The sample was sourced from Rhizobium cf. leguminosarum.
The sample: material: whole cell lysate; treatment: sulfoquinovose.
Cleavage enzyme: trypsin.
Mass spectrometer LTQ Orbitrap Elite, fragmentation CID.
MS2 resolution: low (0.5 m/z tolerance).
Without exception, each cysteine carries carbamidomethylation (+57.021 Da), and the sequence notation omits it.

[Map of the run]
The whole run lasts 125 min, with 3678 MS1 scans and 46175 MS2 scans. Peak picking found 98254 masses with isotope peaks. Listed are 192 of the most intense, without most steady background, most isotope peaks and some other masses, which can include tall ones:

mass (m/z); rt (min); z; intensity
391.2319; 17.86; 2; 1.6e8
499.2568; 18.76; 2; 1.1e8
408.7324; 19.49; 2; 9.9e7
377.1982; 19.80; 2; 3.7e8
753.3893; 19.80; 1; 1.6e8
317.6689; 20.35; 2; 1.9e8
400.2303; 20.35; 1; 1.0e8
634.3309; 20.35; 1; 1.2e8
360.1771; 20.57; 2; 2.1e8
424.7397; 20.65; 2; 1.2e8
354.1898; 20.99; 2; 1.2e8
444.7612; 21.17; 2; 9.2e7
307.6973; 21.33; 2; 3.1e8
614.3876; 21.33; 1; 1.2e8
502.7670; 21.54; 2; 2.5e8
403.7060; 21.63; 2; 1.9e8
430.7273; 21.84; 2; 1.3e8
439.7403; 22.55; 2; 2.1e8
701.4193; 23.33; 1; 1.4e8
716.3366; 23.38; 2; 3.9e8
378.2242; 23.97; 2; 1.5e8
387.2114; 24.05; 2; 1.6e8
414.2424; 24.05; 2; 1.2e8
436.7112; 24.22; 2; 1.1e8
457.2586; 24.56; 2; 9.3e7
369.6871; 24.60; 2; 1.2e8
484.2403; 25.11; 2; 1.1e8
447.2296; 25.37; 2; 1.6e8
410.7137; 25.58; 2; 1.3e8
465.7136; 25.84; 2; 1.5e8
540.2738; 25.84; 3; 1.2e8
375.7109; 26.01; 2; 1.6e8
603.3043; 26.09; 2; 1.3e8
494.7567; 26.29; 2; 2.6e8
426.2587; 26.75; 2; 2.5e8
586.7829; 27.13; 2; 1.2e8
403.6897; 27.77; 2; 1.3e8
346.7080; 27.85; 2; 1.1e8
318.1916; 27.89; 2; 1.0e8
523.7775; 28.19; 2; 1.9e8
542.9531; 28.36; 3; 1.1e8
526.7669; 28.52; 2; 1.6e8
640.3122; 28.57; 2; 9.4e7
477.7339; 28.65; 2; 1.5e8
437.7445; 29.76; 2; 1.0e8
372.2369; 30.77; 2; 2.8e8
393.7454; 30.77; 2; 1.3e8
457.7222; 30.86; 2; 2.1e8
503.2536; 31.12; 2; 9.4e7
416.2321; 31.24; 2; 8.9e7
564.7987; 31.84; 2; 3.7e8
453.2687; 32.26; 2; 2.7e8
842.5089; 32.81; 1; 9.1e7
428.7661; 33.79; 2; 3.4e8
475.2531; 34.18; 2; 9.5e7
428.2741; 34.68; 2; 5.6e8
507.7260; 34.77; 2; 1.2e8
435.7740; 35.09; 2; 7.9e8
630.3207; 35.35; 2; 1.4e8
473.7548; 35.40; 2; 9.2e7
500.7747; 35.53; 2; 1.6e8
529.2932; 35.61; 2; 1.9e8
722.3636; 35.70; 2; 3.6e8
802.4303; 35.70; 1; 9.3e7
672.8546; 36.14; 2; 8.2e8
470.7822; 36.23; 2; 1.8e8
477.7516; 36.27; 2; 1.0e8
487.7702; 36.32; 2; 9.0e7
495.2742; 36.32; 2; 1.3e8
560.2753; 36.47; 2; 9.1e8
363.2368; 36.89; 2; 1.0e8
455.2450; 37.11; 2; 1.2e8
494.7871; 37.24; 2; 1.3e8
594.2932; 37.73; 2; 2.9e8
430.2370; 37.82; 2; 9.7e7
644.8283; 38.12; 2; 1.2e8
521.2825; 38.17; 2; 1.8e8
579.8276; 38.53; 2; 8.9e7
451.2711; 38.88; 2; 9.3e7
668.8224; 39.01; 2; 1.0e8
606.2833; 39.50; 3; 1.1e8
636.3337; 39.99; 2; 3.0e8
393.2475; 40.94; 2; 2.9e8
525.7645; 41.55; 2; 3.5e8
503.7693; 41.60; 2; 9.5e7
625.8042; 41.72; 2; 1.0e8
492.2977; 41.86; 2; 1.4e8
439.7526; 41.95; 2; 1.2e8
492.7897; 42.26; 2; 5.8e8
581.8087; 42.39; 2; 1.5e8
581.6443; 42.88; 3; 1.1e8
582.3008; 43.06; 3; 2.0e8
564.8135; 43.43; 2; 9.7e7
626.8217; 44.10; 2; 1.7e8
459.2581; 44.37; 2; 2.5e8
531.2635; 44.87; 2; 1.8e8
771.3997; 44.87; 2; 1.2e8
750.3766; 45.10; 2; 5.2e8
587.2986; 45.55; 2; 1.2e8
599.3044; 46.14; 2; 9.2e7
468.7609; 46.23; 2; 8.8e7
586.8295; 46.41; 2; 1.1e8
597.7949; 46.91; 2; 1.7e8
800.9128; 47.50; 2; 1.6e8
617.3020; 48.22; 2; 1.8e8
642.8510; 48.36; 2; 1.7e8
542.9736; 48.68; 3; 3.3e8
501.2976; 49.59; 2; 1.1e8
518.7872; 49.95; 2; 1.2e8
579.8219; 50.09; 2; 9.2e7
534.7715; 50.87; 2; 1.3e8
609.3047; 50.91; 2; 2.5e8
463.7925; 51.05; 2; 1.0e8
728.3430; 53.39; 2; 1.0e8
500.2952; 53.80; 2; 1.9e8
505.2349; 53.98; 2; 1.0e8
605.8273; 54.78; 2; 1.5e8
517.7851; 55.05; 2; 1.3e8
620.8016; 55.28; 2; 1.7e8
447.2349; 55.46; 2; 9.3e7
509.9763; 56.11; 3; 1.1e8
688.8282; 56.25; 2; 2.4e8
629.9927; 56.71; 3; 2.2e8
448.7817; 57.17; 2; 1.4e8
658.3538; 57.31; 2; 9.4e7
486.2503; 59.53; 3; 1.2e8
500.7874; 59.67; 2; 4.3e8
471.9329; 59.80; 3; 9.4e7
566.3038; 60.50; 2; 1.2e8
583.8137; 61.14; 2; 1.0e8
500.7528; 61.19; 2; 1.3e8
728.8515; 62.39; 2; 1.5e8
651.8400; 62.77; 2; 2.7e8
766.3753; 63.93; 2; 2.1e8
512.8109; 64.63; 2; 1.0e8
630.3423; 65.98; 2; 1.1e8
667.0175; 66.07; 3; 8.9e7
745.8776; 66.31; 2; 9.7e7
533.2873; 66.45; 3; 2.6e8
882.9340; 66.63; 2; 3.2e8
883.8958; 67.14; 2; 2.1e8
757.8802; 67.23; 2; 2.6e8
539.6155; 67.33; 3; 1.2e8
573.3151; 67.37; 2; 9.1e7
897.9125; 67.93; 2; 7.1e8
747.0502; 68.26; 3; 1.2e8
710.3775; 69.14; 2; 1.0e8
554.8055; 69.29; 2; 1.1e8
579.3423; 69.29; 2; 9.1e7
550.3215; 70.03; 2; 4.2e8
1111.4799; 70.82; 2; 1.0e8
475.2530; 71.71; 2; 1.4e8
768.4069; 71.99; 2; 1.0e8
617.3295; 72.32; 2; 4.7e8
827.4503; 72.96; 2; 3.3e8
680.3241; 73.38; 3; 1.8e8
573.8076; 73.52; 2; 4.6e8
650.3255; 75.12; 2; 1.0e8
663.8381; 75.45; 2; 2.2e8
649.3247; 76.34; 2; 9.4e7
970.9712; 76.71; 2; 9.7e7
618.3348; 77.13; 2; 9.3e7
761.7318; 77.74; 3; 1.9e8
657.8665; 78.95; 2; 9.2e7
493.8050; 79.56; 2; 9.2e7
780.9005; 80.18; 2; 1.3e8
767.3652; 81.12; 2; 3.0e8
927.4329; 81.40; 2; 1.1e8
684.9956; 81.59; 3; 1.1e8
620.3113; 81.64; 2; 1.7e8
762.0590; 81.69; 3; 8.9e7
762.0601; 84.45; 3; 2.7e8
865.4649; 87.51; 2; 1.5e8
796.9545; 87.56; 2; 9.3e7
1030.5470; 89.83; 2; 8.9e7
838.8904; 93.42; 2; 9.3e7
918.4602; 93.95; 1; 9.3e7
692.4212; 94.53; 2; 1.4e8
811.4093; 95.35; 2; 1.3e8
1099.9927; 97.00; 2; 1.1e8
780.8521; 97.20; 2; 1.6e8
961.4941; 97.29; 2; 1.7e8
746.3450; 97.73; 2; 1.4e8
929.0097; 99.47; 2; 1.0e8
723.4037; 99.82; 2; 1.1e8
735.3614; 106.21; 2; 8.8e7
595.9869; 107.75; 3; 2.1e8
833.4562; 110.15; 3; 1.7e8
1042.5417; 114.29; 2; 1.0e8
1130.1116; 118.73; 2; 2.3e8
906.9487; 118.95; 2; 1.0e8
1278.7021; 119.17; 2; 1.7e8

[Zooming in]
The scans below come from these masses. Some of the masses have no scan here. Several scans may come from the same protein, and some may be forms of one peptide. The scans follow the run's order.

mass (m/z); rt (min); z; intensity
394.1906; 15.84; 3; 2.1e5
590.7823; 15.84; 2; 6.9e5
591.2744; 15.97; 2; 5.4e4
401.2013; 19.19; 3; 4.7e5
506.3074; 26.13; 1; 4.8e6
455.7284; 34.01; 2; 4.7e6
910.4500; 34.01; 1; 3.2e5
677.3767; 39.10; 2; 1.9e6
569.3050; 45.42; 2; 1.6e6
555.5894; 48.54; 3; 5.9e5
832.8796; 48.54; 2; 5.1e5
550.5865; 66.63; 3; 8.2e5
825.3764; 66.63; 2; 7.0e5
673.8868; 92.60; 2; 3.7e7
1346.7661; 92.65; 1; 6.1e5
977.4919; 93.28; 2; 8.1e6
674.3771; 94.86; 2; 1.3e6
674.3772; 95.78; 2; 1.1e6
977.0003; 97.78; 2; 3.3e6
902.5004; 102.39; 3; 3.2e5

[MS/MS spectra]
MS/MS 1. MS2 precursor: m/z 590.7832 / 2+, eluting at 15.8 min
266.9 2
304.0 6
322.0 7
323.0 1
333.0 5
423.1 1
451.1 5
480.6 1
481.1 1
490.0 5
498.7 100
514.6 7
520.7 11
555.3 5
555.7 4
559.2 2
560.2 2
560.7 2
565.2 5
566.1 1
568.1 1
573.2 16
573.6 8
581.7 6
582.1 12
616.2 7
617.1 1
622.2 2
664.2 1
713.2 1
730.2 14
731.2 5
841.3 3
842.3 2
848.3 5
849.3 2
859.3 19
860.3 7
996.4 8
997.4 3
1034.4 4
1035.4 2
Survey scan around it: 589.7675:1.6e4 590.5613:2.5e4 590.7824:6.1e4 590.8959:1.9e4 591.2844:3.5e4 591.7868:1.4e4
Peptide: AIHENGPEGEK
Estimated confidence: firm, 99%
Assigned peaks:
304.0 → b3-H2O
322.0 → b3
333.0 → y3
451.1 → b4
498.7 → y9^2
555.3 → y10^2
559.2 → y5
565.2 → b5
566.1 → b5 iso1
581.7 → precursor-H2O^2
616.2 → y6
617.1 → y6 iso1
622.2 → b6
730.2 → y7
731.2 → y7 iso1
841.3 → y8-H2O
848.3 → b8
849.3 → b8 iso1
859.3 → y8
860.3 → y8 iso1
996.4 → y9
997.4 → y9 iso1
1034.4 → b10
1035.4 → b10 iso1

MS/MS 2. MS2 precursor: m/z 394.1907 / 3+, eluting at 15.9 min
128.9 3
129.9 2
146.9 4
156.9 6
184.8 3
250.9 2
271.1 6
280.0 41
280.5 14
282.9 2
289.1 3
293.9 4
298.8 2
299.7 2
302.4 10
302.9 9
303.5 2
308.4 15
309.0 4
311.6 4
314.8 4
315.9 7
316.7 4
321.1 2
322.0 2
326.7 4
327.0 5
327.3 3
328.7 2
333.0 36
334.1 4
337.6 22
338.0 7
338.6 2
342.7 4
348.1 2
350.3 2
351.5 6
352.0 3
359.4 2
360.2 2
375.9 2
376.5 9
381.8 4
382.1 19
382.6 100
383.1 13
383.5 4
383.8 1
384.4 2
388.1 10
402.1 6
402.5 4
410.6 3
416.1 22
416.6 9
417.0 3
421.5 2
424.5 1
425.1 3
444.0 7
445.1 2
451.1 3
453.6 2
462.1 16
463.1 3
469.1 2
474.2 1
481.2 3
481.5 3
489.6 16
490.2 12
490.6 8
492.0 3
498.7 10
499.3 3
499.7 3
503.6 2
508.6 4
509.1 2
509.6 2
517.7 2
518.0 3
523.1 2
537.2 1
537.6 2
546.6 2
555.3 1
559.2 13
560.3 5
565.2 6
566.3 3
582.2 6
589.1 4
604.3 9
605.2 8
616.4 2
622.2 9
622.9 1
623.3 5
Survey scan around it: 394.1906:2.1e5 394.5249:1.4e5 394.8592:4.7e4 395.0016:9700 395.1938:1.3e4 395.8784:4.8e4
The same neutral mass as scan 1, at another charge and at about the same time. The peaks in common include scan 1's b3, b4, b5, b6, y3, y5 and y9^2.
Peptide: AIHENGPEGEK
Estimated confidence: firm, 99%
Assigned peaks:
280.0 → y5^2
308.4 → y6^2
322.0 → b3
333.0 → y3
388.1 → precursor-H2O^3
451.1 → b4
462.1 → y4
463.1 → y4 iso1
498.7 → y9^2
559.2 → y5
560.3 → y5 iso1
565.2 → b5
566.3 → b5 iso1
604.3 → b6-H2O
622.2 → b6

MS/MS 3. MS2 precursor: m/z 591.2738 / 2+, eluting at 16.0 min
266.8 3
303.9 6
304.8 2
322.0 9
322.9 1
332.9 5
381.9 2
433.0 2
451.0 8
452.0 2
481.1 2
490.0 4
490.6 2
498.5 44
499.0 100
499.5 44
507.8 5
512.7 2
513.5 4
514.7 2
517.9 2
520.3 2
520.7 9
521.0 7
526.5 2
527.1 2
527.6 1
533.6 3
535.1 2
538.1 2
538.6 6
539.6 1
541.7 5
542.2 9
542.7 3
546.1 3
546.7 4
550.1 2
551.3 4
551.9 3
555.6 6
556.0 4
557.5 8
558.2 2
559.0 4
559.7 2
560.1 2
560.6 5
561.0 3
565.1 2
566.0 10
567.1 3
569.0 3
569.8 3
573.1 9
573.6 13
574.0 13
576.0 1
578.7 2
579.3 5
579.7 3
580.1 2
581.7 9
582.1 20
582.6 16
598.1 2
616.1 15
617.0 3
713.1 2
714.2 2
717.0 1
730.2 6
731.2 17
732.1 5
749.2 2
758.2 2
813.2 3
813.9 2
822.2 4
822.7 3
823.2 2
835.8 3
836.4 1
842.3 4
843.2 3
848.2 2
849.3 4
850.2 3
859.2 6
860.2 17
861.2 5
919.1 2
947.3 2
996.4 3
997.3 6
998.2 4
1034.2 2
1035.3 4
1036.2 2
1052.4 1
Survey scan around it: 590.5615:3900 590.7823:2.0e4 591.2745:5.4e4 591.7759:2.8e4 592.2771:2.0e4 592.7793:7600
Relative to scan 1, the neutral mass is about 0.98 Da heavier. Recurring here: that scan's b3, b4, y6, y9^2 and y10^2.
Peptide: AIHEN(deam)GPEGEK
Estimated confidence: firm, 98%
Assigned peaks:
322.0 → b3
451.0 → b4
452.0 → b4 iso1
499.0 → y9^2
555.6 → y10^2
566.0 → b5
567.1 → b5 iso1
582.1 → precursor-H2O^2
616.1 → y6
617.0 → y6 iso1
731.2 → y7
732.1 → y7 iso1
842.3 → y8-H2O
849.3 → b8
850.2 → b8 iso1
860.2 → y8
861.2 → y8 iso1
997.3 → y9
998.2 → y9 iso1
1035.3 → b10
1036.2 → b10 iso1

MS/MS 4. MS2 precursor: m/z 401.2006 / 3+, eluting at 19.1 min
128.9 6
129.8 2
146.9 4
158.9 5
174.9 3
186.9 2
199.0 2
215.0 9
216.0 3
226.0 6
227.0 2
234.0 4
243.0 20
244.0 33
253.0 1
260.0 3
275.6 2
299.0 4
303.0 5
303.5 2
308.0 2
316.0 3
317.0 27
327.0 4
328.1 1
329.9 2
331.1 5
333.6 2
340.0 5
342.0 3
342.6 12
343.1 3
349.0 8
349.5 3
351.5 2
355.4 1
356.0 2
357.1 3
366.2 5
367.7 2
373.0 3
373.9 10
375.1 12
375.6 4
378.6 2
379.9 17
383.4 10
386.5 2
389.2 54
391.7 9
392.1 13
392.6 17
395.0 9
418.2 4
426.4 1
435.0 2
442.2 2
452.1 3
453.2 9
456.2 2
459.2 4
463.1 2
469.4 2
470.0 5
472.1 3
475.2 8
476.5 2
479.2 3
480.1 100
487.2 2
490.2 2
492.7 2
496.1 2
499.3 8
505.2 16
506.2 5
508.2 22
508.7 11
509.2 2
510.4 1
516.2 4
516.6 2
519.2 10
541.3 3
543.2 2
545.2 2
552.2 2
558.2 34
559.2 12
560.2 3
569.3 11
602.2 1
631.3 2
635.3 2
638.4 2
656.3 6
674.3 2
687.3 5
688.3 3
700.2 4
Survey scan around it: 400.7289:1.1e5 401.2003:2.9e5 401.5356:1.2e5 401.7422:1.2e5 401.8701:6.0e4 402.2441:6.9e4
Peptide: SVHEPM(ox)STGLK
Estimated confidence: firm, 99%
Assigned peaks:
186.9 → b2
317.0 → y3
375.1 → y7^2
392.6 → b7^2
418.2 → y4
453.2 → b4
505.2 → y5
506.2 → y5 iso1
508.2 → y9^2
519.2 → b10-H2O^2
558.2 → y10^2

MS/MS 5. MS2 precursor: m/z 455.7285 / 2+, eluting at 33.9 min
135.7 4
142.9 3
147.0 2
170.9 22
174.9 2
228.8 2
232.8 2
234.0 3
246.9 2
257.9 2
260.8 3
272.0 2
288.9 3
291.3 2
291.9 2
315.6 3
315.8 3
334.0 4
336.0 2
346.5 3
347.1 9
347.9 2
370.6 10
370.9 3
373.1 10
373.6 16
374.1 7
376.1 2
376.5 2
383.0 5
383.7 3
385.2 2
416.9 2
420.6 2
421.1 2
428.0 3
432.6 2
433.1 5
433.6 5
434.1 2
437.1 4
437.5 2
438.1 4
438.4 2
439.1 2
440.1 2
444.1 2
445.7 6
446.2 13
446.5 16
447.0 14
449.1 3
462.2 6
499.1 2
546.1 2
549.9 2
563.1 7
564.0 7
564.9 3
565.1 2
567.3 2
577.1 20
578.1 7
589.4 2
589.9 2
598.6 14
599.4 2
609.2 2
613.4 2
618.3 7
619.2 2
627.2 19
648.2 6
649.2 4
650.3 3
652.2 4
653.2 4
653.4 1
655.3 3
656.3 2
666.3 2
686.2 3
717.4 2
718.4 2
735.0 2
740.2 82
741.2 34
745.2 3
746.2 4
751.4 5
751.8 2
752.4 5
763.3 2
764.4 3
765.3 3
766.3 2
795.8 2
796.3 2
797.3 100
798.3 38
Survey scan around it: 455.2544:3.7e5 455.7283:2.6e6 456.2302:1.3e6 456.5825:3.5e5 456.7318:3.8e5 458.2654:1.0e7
Peptide: IGYDDLSK
Estimated confidence: firm, 99%
Assigned peaks:
142.9 → a2
170.9 → b2
234.0 → y2
347.1 → y3
370.6 → y6^2
444.1 → y4-H2O
446.5 → precursor-H2O^2
449.1 → b4
462.2 → y4
564.0 → b5
564.9 → b5 iso1
577.1 → y5
578.1 → y5 iso1
740.2 → y6
741.2 → y6 iso1
746.2 → b7-H2O
797.3 → y7
798.3 → y7 iso1

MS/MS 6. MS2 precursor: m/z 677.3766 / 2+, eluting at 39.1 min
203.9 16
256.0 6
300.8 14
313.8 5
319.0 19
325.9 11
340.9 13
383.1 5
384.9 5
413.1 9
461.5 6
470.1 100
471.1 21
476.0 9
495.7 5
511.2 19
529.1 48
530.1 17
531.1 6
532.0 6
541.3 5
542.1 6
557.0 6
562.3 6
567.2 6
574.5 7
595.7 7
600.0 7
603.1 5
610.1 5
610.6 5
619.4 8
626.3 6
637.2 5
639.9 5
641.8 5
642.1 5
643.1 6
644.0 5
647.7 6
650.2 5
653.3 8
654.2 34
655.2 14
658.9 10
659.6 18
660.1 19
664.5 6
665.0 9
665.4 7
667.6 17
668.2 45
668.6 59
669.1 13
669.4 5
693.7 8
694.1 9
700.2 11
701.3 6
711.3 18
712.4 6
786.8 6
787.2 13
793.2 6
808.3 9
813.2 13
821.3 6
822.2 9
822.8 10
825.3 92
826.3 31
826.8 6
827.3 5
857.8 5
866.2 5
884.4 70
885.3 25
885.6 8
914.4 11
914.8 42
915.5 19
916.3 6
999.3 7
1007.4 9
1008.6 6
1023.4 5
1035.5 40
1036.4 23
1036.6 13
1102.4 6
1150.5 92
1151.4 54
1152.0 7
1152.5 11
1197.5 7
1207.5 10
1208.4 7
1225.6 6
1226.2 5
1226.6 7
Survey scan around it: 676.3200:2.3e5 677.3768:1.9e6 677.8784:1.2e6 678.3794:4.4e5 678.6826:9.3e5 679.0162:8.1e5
Peptide: RVVDALGNPIDGK
Estimated confidence: firm, 99%
Assigned peaks:
203.9 → y2
256.0 → b2
319.0 → y3
413.1 → b8^2
470.1 → b4
471.1 → b4 iso1
511.2 → y5-H2O
529.1 → y5
530.1 → y5 iso1
637.2 → b6-NH3
654.2 → b6
655.2 → b6 iso1
668.6 → precursor-H2O^2
700.2 → y7
701.3 → y7 iso1
711.3 → b7
712.4 → b7 iso1
808.3 → b8-NH3
813.2 → y8
825.3 → b8
826.3 → b8 iso1
884.4 → y9
885.3 → y9 iso1
999.3 → y10
1007.4 → a10
1035.5 → b10
1036.4 → b10 iso1
1150.5 → b11
1151.4 → b11 iso1
1197.5 → y12
1207.5 → b12
1208.4 → b12 iso1

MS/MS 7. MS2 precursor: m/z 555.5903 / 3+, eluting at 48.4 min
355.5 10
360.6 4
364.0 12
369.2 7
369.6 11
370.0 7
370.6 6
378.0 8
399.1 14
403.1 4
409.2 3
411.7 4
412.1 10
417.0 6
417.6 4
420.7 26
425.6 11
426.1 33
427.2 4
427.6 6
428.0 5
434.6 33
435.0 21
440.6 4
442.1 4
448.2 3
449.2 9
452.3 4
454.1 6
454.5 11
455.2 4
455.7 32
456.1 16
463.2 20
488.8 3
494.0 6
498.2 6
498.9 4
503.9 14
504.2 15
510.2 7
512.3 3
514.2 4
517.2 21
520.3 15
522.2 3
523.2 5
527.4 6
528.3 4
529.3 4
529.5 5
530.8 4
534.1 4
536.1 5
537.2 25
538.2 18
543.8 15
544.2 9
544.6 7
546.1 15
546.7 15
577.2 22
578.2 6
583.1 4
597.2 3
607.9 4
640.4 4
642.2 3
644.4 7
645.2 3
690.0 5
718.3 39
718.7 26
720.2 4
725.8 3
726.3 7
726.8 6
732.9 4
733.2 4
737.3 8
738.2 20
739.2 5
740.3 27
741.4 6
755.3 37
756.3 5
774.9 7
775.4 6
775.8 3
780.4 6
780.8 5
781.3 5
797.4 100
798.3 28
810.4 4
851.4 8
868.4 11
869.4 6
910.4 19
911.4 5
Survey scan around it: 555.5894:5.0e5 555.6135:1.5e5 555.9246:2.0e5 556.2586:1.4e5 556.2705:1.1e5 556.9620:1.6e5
Against scan 5, this peptide measures about 754.31 Da heavier. Recurring here: scan 5's y5, y6 and y7.
Peptide: DNGM(ox)HALIGYDDLSK
Estimated confidence: firm, 99%
Assigned peaks:
399.1 → y7^2
434.6 → b8^2
455.7 → y8^2
463.2 → b9^2
577.2 → y5
578.2 → y5 iso1
642.2 → b6
718.3 → y13^2
740.3 → y6
741.4 → y6 iso1
755.3 → b7
756.3 → b7 iso1
797.4 → y7
798.3 → y7 iso1
868.4 → b8
869.4 → b8 iso1
910.4 → y8
911.4 → y8 iso1

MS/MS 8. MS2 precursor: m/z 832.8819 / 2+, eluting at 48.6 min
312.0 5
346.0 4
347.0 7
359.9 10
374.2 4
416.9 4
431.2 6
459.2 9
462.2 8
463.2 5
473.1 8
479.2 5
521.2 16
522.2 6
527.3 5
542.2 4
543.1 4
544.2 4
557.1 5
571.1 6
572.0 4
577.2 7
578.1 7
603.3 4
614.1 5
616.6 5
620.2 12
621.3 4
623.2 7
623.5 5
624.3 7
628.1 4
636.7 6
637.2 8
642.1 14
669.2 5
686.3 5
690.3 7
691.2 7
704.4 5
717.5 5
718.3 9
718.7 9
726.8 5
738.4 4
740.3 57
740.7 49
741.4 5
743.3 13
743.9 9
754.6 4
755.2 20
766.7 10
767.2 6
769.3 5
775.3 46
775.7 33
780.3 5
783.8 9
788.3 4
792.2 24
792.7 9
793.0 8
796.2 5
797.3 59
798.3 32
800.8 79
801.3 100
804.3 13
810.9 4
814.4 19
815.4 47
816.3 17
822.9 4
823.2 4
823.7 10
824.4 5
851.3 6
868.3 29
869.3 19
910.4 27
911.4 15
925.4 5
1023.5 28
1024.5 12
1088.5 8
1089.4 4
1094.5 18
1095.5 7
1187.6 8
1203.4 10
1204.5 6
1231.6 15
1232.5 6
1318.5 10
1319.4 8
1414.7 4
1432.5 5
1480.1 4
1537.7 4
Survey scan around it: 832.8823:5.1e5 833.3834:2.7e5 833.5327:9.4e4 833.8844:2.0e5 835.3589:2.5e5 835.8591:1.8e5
Same neutral mass as scan 7, in a different charge state and at about the same time. Shared peaks include that scan's b6, b7, b8, y5, y6, y7, y8 and y13^2.
Peptide: DNGM(ox)HALIGYDDLSK
Estimated confidence: firm, 99%
Assigned peaks:
462.2 → y4
543.1 → a5
571.1 → b5
577.2 → y5
614.1 → a6
642.1 → b6
718.3 → y13^2
740.3 → y6
755.2 → b7
775.3 → y14^2
780.3 → y7-NH3
797.3 → y7
798.3 → y7 iso1
823.7 → precursor-H2O^2
851.3 → b8-NH3
868.3 → b8
869.3 → b8 iso1
910.4 → y8
911.4 → y8 iso1
925.4 → b9
1023.5 → y9
1024.5 → y9 iso1
1088.5 → b10
1089.4 → b10 iso1
1094.5 → y10
1095.5 → y10 iso1
1203.4 → b11
1204.5 → b11 iso1
1231.6 → y11
1232.5 → y11 iso1
1318.5 → b12
1319.4 → b12 iso1

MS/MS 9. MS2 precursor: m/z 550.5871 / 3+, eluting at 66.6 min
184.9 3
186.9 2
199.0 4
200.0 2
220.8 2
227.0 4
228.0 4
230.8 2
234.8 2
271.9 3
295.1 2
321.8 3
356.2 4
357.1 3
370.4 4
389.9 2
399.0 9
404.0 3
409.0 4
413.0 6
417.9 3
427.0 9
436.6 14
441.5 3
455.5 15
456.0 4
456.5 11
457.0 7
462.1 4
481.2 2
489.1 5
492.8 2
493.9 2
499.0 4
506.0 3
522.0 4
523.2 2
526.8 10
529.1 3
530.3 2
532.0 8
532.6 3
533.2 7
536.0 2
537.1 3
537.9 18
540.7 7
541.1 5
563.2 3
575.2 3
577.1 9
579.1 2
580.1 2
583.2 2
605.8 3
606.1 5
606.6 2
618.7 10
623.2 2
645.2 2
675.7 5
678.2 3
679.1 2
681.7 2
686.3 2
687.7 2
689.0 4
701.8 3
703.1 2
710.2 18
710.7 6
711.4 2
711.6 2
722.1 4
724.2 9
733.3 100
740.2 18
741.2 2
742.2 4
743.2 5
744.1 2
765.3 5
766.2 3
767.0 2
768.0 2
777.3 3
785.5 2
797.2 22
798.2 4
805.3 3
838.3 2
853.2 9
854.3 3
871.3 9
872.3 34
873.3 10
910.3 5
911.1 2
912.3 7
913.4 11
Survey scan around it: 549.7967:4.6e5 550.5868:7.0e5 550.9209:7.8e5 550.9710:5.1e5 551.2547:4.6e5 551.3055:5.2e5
Compared with scan 7, this peptide measures about 15.01 Da lighter. Recurring here: scan 7's y5, y7 and y7^2. Moved by the same mass, divided by the ion's charge: that scan's b8 to 853.2, b8^2 to 427.0.
Peptide: DN(deam)GMHALIGYDDLSK
Estimated confidence: good, 95%
Assigned peaks:
399.0 → y7^2
427.0 → b8^2
455.5 → y8^2 or b9^2
462.1 → y4
537.1 → b10^2
577.1 → y5
681.7 → y12^2
710.2 → y13^2
740.2 → y6 or b7
797.2 → y7
798.2 → y7 iso1
853.2 → b8
854.3 → b8 iso1

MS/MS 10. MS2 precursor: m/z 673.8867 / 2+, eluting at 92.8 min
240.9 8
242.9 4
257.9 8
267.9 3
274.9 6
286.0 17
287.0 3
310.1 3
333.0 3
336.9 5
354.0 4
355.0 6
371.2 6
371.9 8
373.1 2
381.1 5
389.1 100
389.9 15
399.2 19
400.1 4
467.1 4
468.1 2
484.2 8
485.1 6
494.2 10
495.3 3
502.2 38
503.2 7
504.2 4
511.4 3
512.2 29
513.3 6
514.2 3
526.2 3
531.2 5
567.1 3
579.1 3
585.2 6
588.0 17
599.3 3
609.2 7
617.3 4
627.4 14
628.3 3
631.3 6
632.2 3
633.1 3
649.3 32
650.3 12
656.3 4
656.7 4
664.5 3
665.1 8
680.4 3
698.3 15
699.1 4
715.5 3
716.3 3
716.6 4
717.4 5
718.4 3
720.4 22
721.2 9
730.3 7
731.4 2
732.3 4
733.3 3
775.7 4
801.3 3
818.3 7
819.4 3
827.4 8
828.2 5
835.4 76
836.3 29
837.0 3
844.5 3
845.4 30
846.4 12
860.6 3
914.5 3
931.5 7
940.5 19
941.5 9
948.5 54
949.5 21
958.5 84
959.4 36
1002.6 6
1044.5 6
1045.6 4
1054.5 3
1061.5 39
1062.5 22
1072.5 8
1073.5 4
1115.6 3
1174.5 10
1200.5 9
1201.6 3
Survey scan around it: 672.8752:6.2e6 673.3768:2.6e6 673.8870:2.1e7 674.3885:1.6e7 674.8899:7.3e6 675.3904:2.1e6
Peptide: TAILLDAFLNQK
Estimated confidence: firm, 99%
Assigned peaks:
286.0 → b3
381.1 → b4-H2O
389.1 → y3
389.9 → y3 iso1
399.2 → b4
400.1 → b4 iso1
484.2 → y4-H2O or a5
494.2 → b5-H2O
495.3 → b5-H2O iso1
502.2 → y4
503.2 → y4 iso1
512.2 → b5
513.3 → b5 iso1
588.0 → y10^2
599.3 → a6
609.2 → b6-H2O
627.4 → b6
628.3 → b6 iso1
631.3 → y5-H2O
649.3 → y5
650.3 → y5 iso1
680.4 → b7-H2O
698.3 → b7
699.1 → b7 iso1
720.4 → y6
721.2 → y6 iso1
818.3 → y7-NH3
819.4 → y7-NH3 iso1
827.4 → b8-H2O
828.2 → b8-H2O iso1
835.4 → y7
836.3 → y7 iso1
845.4 → b8
846.4 → b8 iso1
940.5 → b9-H2O
941.5 → b9-H2O iso1
948.5 → y8
949.5 → y8 iso1
958.5 → b9
959.4 → b9 iso1
1054.5 → b10-H2O
1061.5 → y9
1062.5 → y9 iso1
1072.5 → b10
1073.5 → b10 iso1
1174.5 → y10
1200.5 → b11
1201.6 → b11 iso1

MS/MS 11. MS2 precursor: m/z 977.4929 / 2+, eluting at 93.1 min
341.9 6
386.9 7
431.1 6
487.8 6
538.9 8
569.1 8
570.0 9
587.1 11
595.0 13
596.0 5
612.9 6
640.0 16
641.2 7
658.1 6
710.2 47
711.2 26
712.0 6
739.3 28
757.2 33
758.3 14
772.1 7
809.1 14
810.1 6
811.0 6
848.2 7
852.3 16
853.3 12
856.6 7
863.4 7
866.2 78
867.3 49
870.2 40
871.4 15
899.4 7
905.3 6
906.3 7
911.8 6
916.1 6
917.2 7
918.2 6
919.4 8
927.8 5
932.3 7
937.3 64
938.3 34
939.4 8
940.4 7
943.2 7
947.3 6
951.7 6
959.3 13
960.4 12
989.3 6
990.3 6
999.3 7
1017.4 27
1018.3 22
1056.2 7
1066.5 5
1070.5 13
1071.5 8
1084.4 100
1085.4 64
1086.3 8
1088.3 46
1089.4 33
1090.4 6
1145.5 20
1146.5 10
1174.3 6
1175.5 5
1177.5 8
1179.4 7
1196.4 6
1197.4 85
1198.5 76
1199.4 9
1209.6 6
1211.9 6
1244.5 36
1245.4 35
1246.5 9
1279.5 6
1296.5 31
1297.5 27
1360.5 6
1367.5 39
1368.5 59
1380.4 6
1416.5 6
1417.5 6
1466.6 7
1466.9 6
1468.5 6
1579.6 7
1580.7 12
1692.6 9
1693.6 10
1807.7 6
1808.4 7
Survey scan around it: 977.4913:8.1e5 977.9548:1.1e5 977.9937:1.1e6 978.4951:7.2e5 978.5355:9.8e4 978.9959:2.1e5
Peptide: TEEQVAVIFAGVN(deam)GYLDK
Estimated confidence: good, 95%
Assigned peaks:
341.9 → b3-H2O
569.1 → b5-H2O
570.0 → b5-NH3
587.1 → b5
595.0 → y5
596.0 → y5 iso1
640.0 → b6-H2O
658.1 → b6
710.2 → y6
711.2 → y6 iso1
739.3 → b7-H2O
757.2 → b7
758.3 → b7 iso1
809.1 → y7
810.1 → y7 iso1
848.2 → y8-H2O
852.3 → b8-H2O
866.2 → y8
867.3 → y8 iso1
870.2 → b8
871.4 → b8 iso1
937.3 → y9
938.3 → y9 iso1
989.3 → a9
999.3 → b9-H2O
1017.4 → b9
1018.3 → b9 iso1
1066.5 → y10-H2O
1070.5 → b10-H2O
1084.4 → y10
1085.4 → y10 iso1
1088.3 → b10
1089.4 → b10 iso1
1145.5 → b11
1146.5 → b11 iso1
1179.4 → y11-H2O
1197.4 → y11
1198.5 → y11 iso1
1244.5 → b12
1245.4 → b12 iso1
1279.5 → y12-NH3
1296.5 → y12
1297.5 → y12 iso1
1367.5 → y13
1416.5 → b14
1417.5 → b14 iso1
1466.6 → y14
1579.6 → b15
1692.6 → b16
1693.6 → b16 iso1
1807.7 → b17

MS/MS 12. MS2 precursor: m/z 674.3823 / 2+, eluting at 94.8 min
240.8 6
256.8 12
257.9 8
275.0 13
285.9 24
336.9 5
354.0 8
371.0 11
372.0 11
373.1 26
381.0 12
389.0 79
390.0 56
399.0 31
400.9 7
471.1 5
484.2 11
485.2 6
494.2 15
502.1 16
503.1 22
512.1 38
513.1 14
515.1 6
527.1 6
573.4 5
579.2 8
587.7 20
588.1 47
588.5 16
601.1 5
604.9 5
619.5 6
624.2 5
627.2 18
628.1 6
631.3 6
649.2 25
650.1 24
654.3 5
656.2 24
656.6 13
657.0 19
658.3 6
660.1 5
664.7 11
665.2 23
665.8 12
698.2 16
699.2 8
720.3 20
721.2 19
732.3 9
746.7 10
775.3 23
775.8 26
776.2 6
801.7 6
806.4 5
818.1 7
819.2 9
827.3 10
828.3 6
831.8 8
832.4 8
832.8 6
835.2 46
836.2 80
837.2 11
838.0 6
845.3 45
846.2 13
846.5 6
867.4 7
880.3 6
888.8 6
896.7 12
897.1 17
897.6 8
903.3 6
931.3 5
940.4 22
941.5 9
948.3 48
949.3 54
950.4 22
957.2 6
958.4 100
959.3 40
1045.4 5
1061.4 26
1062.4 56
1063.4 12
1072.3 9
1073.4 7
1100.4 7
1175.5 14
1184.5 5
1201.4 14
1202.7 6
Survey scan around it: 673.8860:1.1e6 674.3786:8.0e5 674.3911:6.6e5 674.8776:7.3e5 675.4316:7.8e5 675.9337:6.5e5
Against scan 10, the neutral mass is about 0.99 Da heavier. The peaks in common include that scan's b3, b4, b5, b6, b7, b8, b9 and y10^2.
Peptide: TAILLDAFLN(deam)QK
Estimated confidence: fair, 65%
Lower-ranked matches: TAILLDAFLNQ(deam)K - speculative, 15%
The doubt is over which residue is modified.
Assigned peaks (top candidate):
275.0 → y2
285.9 → b3
399.0 → b4
484.2 → a5
494.2 → b5-H2O
503.1 → y4
512.1 → b5
513.1 → b5 iso1
588.1 → y10^2
627.2 → b6
628.1 → b6 iso1
665.2 → precursor-H2O^2
698.2 → b7
699.2 → b7 iso1
721.2 → y6
819.2 → y7-NH3
827.3 → b8-H2O
828.3 → b8-H2O iso1
836.2 → y7
837.2 → y7 iso1
845.3 → b8
846.2 → b8 iso1
931.3 → y8-H2O
940.4 → b9-H2O
941.5 → b9-H2O iso1
949.3 → y8
950.4 → y8 iso1
958.4 → b9
959.3 → b9 iso1
1062.4 → y9
1063.4 → y9 iso1
1175.5 → y10
1184.5 → b11-NH3
1201.4 → b11

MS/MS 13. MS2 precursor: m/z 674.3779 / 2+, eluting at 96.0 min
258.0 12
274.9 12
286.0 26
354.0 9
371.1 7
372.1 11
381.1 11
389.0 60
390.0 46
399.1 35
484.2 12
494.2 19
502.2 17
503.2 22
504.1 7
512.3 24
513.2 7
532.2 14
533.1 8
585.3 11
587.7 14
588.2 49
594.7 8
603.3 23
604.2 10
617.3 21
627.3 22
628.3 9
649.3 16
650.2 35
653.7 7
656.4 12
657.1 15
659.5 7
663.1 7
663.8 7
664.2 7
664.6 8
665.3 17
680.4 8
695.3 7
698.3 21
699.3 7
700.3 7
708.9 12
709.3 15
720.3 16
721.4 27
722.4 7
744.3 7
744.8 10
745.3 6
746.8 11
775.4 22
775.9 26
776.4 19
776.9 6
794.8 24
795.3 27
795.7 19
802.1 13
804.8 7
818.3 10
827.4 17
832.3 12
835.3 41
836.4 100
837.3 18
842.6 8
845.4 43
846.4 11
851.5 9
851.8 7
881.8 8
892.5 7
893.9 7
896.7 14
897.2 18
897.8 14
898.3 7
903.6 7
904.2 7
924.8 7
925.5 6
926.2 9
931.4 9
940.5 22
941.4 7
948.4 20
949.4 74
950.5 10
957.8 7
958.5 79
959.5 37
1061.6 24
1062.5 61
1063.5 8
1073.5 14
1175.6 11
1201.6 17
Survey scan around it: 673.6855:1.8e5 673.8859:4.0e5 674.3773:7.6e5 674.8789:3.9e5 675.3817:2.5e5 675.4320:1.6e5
Relative to scan 10, this peptide measures about 0.98 Da heavier. Shared peaks include that scan's b3, b4, b5, b6, b7, b8, b9 and y10^2.
Peptide: TAILLDAFLN(deam)QK
Estimated confidence: good, 95%
Assigned peaks:
274.9 → y2
286.0 → b3
371.1 → a4
372.1 → y3-H2O
381.1 → b4-H2O
399.1 → b4
484.2 → a5
494.2 → b5-H2O
503.2 → y4
504.1 → y4 iso1
512.3 → b5
513.2 → b5 iso1
588.2 → y10^2
627.3 → b6
628.3 → b6 iso1
650.2 → y5
665.3 → precursor-H2O^2
680.4 → b7-H2O
698.3 → b7
699.3 → b7 iso1
721.4 → y6
722.4 → y6 iso1
818.3 → y7-H2O
827.4 → b8-H2O
836.4 → y7
837.3 → y7 iso1
845.4 → b8
846.4 → b8 iso1
931.4 → y8-H2O
940.5 → b9-H2O
941.4 → b9-H2O iso1
949.4 → y8
950.5 → y8 iso1
958.5 → b9
959.5 → b9 iso1
1062.5 → y9
1063.5 → y9 iso1
1073.5 → b10
1175.6 → y10
1201.6 → b11

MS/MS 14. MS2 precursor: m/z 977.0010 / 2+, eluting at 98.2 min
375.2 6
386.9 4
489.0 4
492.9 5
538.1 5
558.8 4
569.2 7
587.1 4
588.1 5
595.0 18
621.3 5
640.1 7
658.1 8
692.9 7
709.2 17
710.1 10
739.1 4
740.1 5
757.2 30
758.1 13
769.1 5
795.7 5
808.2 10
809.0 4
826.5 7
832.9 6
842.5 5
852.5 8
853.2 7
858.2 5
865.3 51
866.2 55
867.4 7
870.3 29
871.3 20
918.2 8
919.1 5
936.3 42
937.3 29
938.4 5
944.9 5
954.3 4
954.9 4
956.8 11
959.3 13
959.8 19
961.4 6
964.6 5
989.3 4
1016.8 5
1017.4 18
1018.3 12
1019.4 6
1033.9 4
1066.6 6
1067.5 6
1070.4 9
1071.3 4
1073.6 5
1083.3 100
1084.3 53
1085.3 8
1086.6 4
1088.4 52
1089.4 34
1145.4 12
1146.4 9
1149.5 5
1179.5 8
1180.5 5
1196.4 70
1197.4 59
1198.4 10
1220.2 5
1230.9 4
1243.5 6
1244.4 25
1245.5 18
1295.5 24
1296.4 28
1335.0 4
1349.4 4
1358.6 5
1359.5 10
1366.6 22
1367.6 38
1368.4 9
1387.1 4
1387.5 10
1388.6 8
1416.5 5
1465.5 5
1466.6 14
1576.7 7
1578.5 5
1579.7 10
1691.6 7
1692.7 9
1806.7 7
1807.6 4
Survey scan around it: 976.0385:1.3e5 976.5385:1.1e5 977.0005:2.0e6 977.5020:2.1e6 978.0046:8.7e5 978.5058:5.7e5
Compared with scan 11, this peptide measures about 0.98 Da lighter. Shared peaks include that scan's b6, b7, b8, b9, b10, b11, b12 and y5.
Peptide: TEEQVAVIFAGVNGYLDK
Estimated confidence: firm, 99%
Assigned peaks:
375.2 → y3
538.1 → y4
569.2 → b5-H2O
587.1 → b5
595.0 → y5
640.1 → b6-H2O
658.1 → b6
709.2 → y6
710.1 → y6 iso1
739.1 → b7-H2O
757.2 → b7
758.1 → b7 iso1
808.2 → y7
809.0 → y7 iso1
865.3 → y8
870.3 → b8
871.3 → b8 iso1
936.3 → y9
937.3 → y9 iso1
1017.4 → b9
1018.3 → b9 iso1
1070.4 → b10-H2O
1083.3 → y10
1084.3 → y10 iso1
1088.4 → b10
1089.4 → b10 iso1
1145.4 → b11
1146.4 → b11 iso1
1179.5 → y11-NH3
1180.5 → y11-NH3 iso1
1196.4 → y11
1197.4 → y11 iso1
1244.4 → b12
1245.5 → b12 iso1
1295.5 → y12
1358.6 → b13
1366.6 → y13
1576.7 → y15-NH3
1578.5 → b15
1691.6 → b16
1806.7 → b17
1807.6 → b17 iso1

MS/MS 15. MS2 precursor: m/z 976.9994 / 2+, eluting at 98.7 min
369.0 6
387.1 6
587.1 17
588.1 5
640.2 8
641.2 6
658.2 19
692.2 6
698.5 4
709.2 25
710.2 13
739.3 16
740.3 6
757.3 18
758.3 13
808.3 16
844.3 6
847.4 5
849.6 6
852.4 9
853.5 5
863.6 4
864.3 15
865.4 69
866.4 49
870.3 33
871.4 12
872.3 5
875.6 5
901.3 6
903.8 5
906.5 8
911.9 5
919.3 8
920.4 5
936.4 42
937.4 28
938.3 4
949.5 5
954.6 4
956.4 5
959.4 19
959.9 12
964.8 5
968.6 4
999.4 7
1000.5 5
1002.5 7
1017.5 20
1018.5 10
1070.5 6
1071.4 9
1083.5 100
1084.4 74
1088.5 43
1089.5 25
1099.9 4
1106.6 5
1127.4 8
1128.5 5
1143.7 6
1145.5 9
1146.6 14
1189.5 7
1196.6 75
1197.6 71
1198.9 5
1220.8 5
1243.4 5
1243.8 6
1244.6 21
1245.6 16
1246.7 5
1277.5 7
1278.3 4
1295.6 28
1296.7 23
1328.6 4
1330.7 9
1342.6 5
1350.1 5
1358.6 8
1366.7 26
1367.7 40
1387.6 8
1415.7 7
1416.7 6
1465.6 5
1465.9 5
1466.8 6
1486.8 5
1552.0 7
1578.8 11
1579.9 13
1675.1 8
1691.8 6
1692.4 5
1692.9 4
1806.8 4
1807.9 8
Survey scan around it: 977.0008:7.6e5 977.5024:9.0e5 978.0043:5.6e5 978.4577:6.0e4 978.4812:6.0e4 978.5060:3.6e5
Same precursor as scan 14. The peaks in common include that scan's y6, y7, y8, y9, y10, y11, y12 and y13.
Peptide: TEEQVAVIFAGVNGYLDK
Estimated confidence: firm, 99%
Assigned peaks:
587.1 → b5
588.1 → b5 iso1
640.2 → b6-H2O
658.2 → b6
692.2 → y6-NH3
709.2 → y6
710.2 → y6 iso1
739.3 → b7-H2O
757.3 → b7
808.3 → y7
847.4 → y8-H2O
852.4 → b8-H2O
853.5 → b8-H2O iso1
865.4 → y8
866.4 → y8 iso1
870.3 → b8
871.4 → b8 iso1
919.3 → y9-NH3
920.4 → y9-NH3 iso1
936.4 → y9
937.4 → y9 iso1
999.4 → b9-H2O
1017.5 → b9
1018.5 → b9 iso1
1070.5 → b10-H2O
1071.4 → b10-NH3
1083.5 → y10
1084.4 → y10 iso1
1088.5 → b10
1089.5 → b10 iso1
1127.4 → b11-H2O
1145.5 → b11
1196.6 → y11
1197.6 → y11 iso1
1244.6 → b12
1245.6 → b12 iso1
1295.6 → y12
1296.7 → y12 iso1
1358.6 → b13
1366.7 → y13
1387.6 → a14
1415.7 → b14
1416.7 → b14 iso1
1465.9 → y14
1466.8 → y14 iso1
1578.8 → b15
1691.8 → b16
1806.8 → b17

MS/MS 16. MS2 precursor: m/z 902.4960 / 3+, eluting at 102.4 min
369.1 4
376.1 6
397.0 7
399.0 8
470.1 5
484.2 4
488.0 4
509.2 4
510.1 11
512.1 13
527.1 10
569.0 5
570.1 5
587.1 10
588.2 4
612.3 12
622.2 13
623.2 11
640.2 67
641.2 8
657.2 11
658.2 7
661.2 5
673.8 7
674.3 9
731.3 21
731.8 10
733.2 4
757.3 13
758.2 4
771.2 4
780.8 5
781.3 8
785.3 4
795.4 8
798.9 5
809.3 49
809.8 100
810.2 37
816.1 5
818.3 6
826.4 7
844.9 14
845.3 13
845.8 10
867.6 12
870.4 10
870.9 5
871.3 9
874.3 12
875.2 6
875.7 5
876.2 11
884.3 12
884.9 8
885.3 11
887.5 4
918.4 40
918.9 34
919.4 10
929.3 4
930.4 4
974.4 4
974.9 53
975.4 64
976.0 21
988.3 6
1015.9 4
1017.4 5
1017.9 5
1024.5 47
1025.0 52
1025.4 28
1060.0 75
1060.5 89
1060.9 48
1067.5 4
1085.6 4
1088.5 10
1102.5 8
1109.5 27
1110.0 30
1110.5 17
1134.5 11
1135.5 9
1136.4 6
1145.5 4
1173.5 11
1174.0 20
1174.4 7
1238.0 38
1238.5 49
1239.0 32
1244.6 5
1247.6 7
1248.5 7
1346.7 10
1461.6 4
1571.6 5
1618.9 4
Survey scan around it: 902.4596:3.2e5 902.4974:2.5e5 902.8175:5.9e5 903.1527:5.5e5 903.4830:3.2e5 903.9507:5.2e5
Relative to scan 11, the neutral mass is about 751.49 Da heavier. Recurring here: that scan's b5, b7, b8, b9, b10, b11 and b12. Shifted by that mass: scan 11's y5 to 1346.7 (y13 here).
Peptide: TEEQVAVIFAGVN(deam)GYLDKLPVASVGK
Estimated confidence: good, 90%
Assigned peaks:
587.1 → b5
588.2 → b5 iso1
640.2 → b6-H2O
657.2 → y7
674.3 → y13^2
731.3 → y14^2
757.3 → b7
758.2 → b7 iso1
781.3 → y15^2 or b15-H2O^2
809.8 → y16^2
844.9 → y17^2
870.4 → b8
918.4 → y18^2
975.4 → y19^2
1017.4 → b9
1024.5 → y20^2
1060.5 → y21^2
1088.5 → b10
1110.0 → y22^2
1145.5 → b11
1174.0 → y23^2
1238.5 → y24^2
1244.6 → b12
1346.7 → y13

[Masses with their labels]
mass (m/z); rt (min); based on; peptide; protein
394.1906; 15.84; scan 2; AIHENGPEGEK; a variant or close relative of atpA
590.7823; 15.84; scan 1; AIHENGPEGEK; a variant or close relative of atpA
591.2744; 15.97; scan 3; AIHEN(deam)GPEGEK; a variant or close relative of atpA
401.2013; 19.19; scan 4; SVHEPM(ox)STGLK; atpA
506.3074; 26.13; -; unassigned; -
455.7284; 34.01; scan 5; IGYDDLSK; atpA
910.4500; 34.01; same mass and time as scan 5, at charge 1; IGYDDLSK; atpA
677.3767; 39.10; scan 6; RVVDALGNPIDGK; atpA
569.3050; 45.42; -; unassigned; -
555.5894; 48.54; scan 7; DNGM(ox)HALIGYDDLSK; atpA
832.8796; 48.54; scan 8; DNGM(ox)HALIGYDDLSK; atpA
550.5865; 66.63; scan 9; DN(deam)GMHALIGYDDLSK; atpA
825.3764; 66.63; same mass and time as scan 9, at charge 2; DN(deam)GMHALIGYDDLSK; atpA
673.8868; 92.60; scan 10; TAILLDAFLNQK; atpA
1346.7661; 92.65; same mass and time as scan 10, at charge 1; TAILLDAFLNQK; atpA
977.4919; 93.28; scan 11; TEEQVAVIFAGVN(deam)GYLDK; atpA
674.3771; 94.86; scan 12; TAILLDAFLN(deam)QK (site uncertain); atpA
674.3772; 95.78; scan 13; TAILLDAFLN(deam)QK; atpA
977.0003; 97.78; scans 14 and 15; TEEQVAVIFAGVNGYLDK; atpA
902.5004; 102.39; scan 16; TEEQVAVIFAGVN(deam)GYLDKLPVASVGK; atpA

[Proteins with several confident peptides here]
- Scans 1, 2, 3, 4, 5, 6, 7, 8, 9, 10, 11, 12, 13, 14, 15 and 16: 8 peptides of ATP synthase subunit alpha (atpA, B5ZSN9, Rhizobium leguminosarum) or of its close relatives.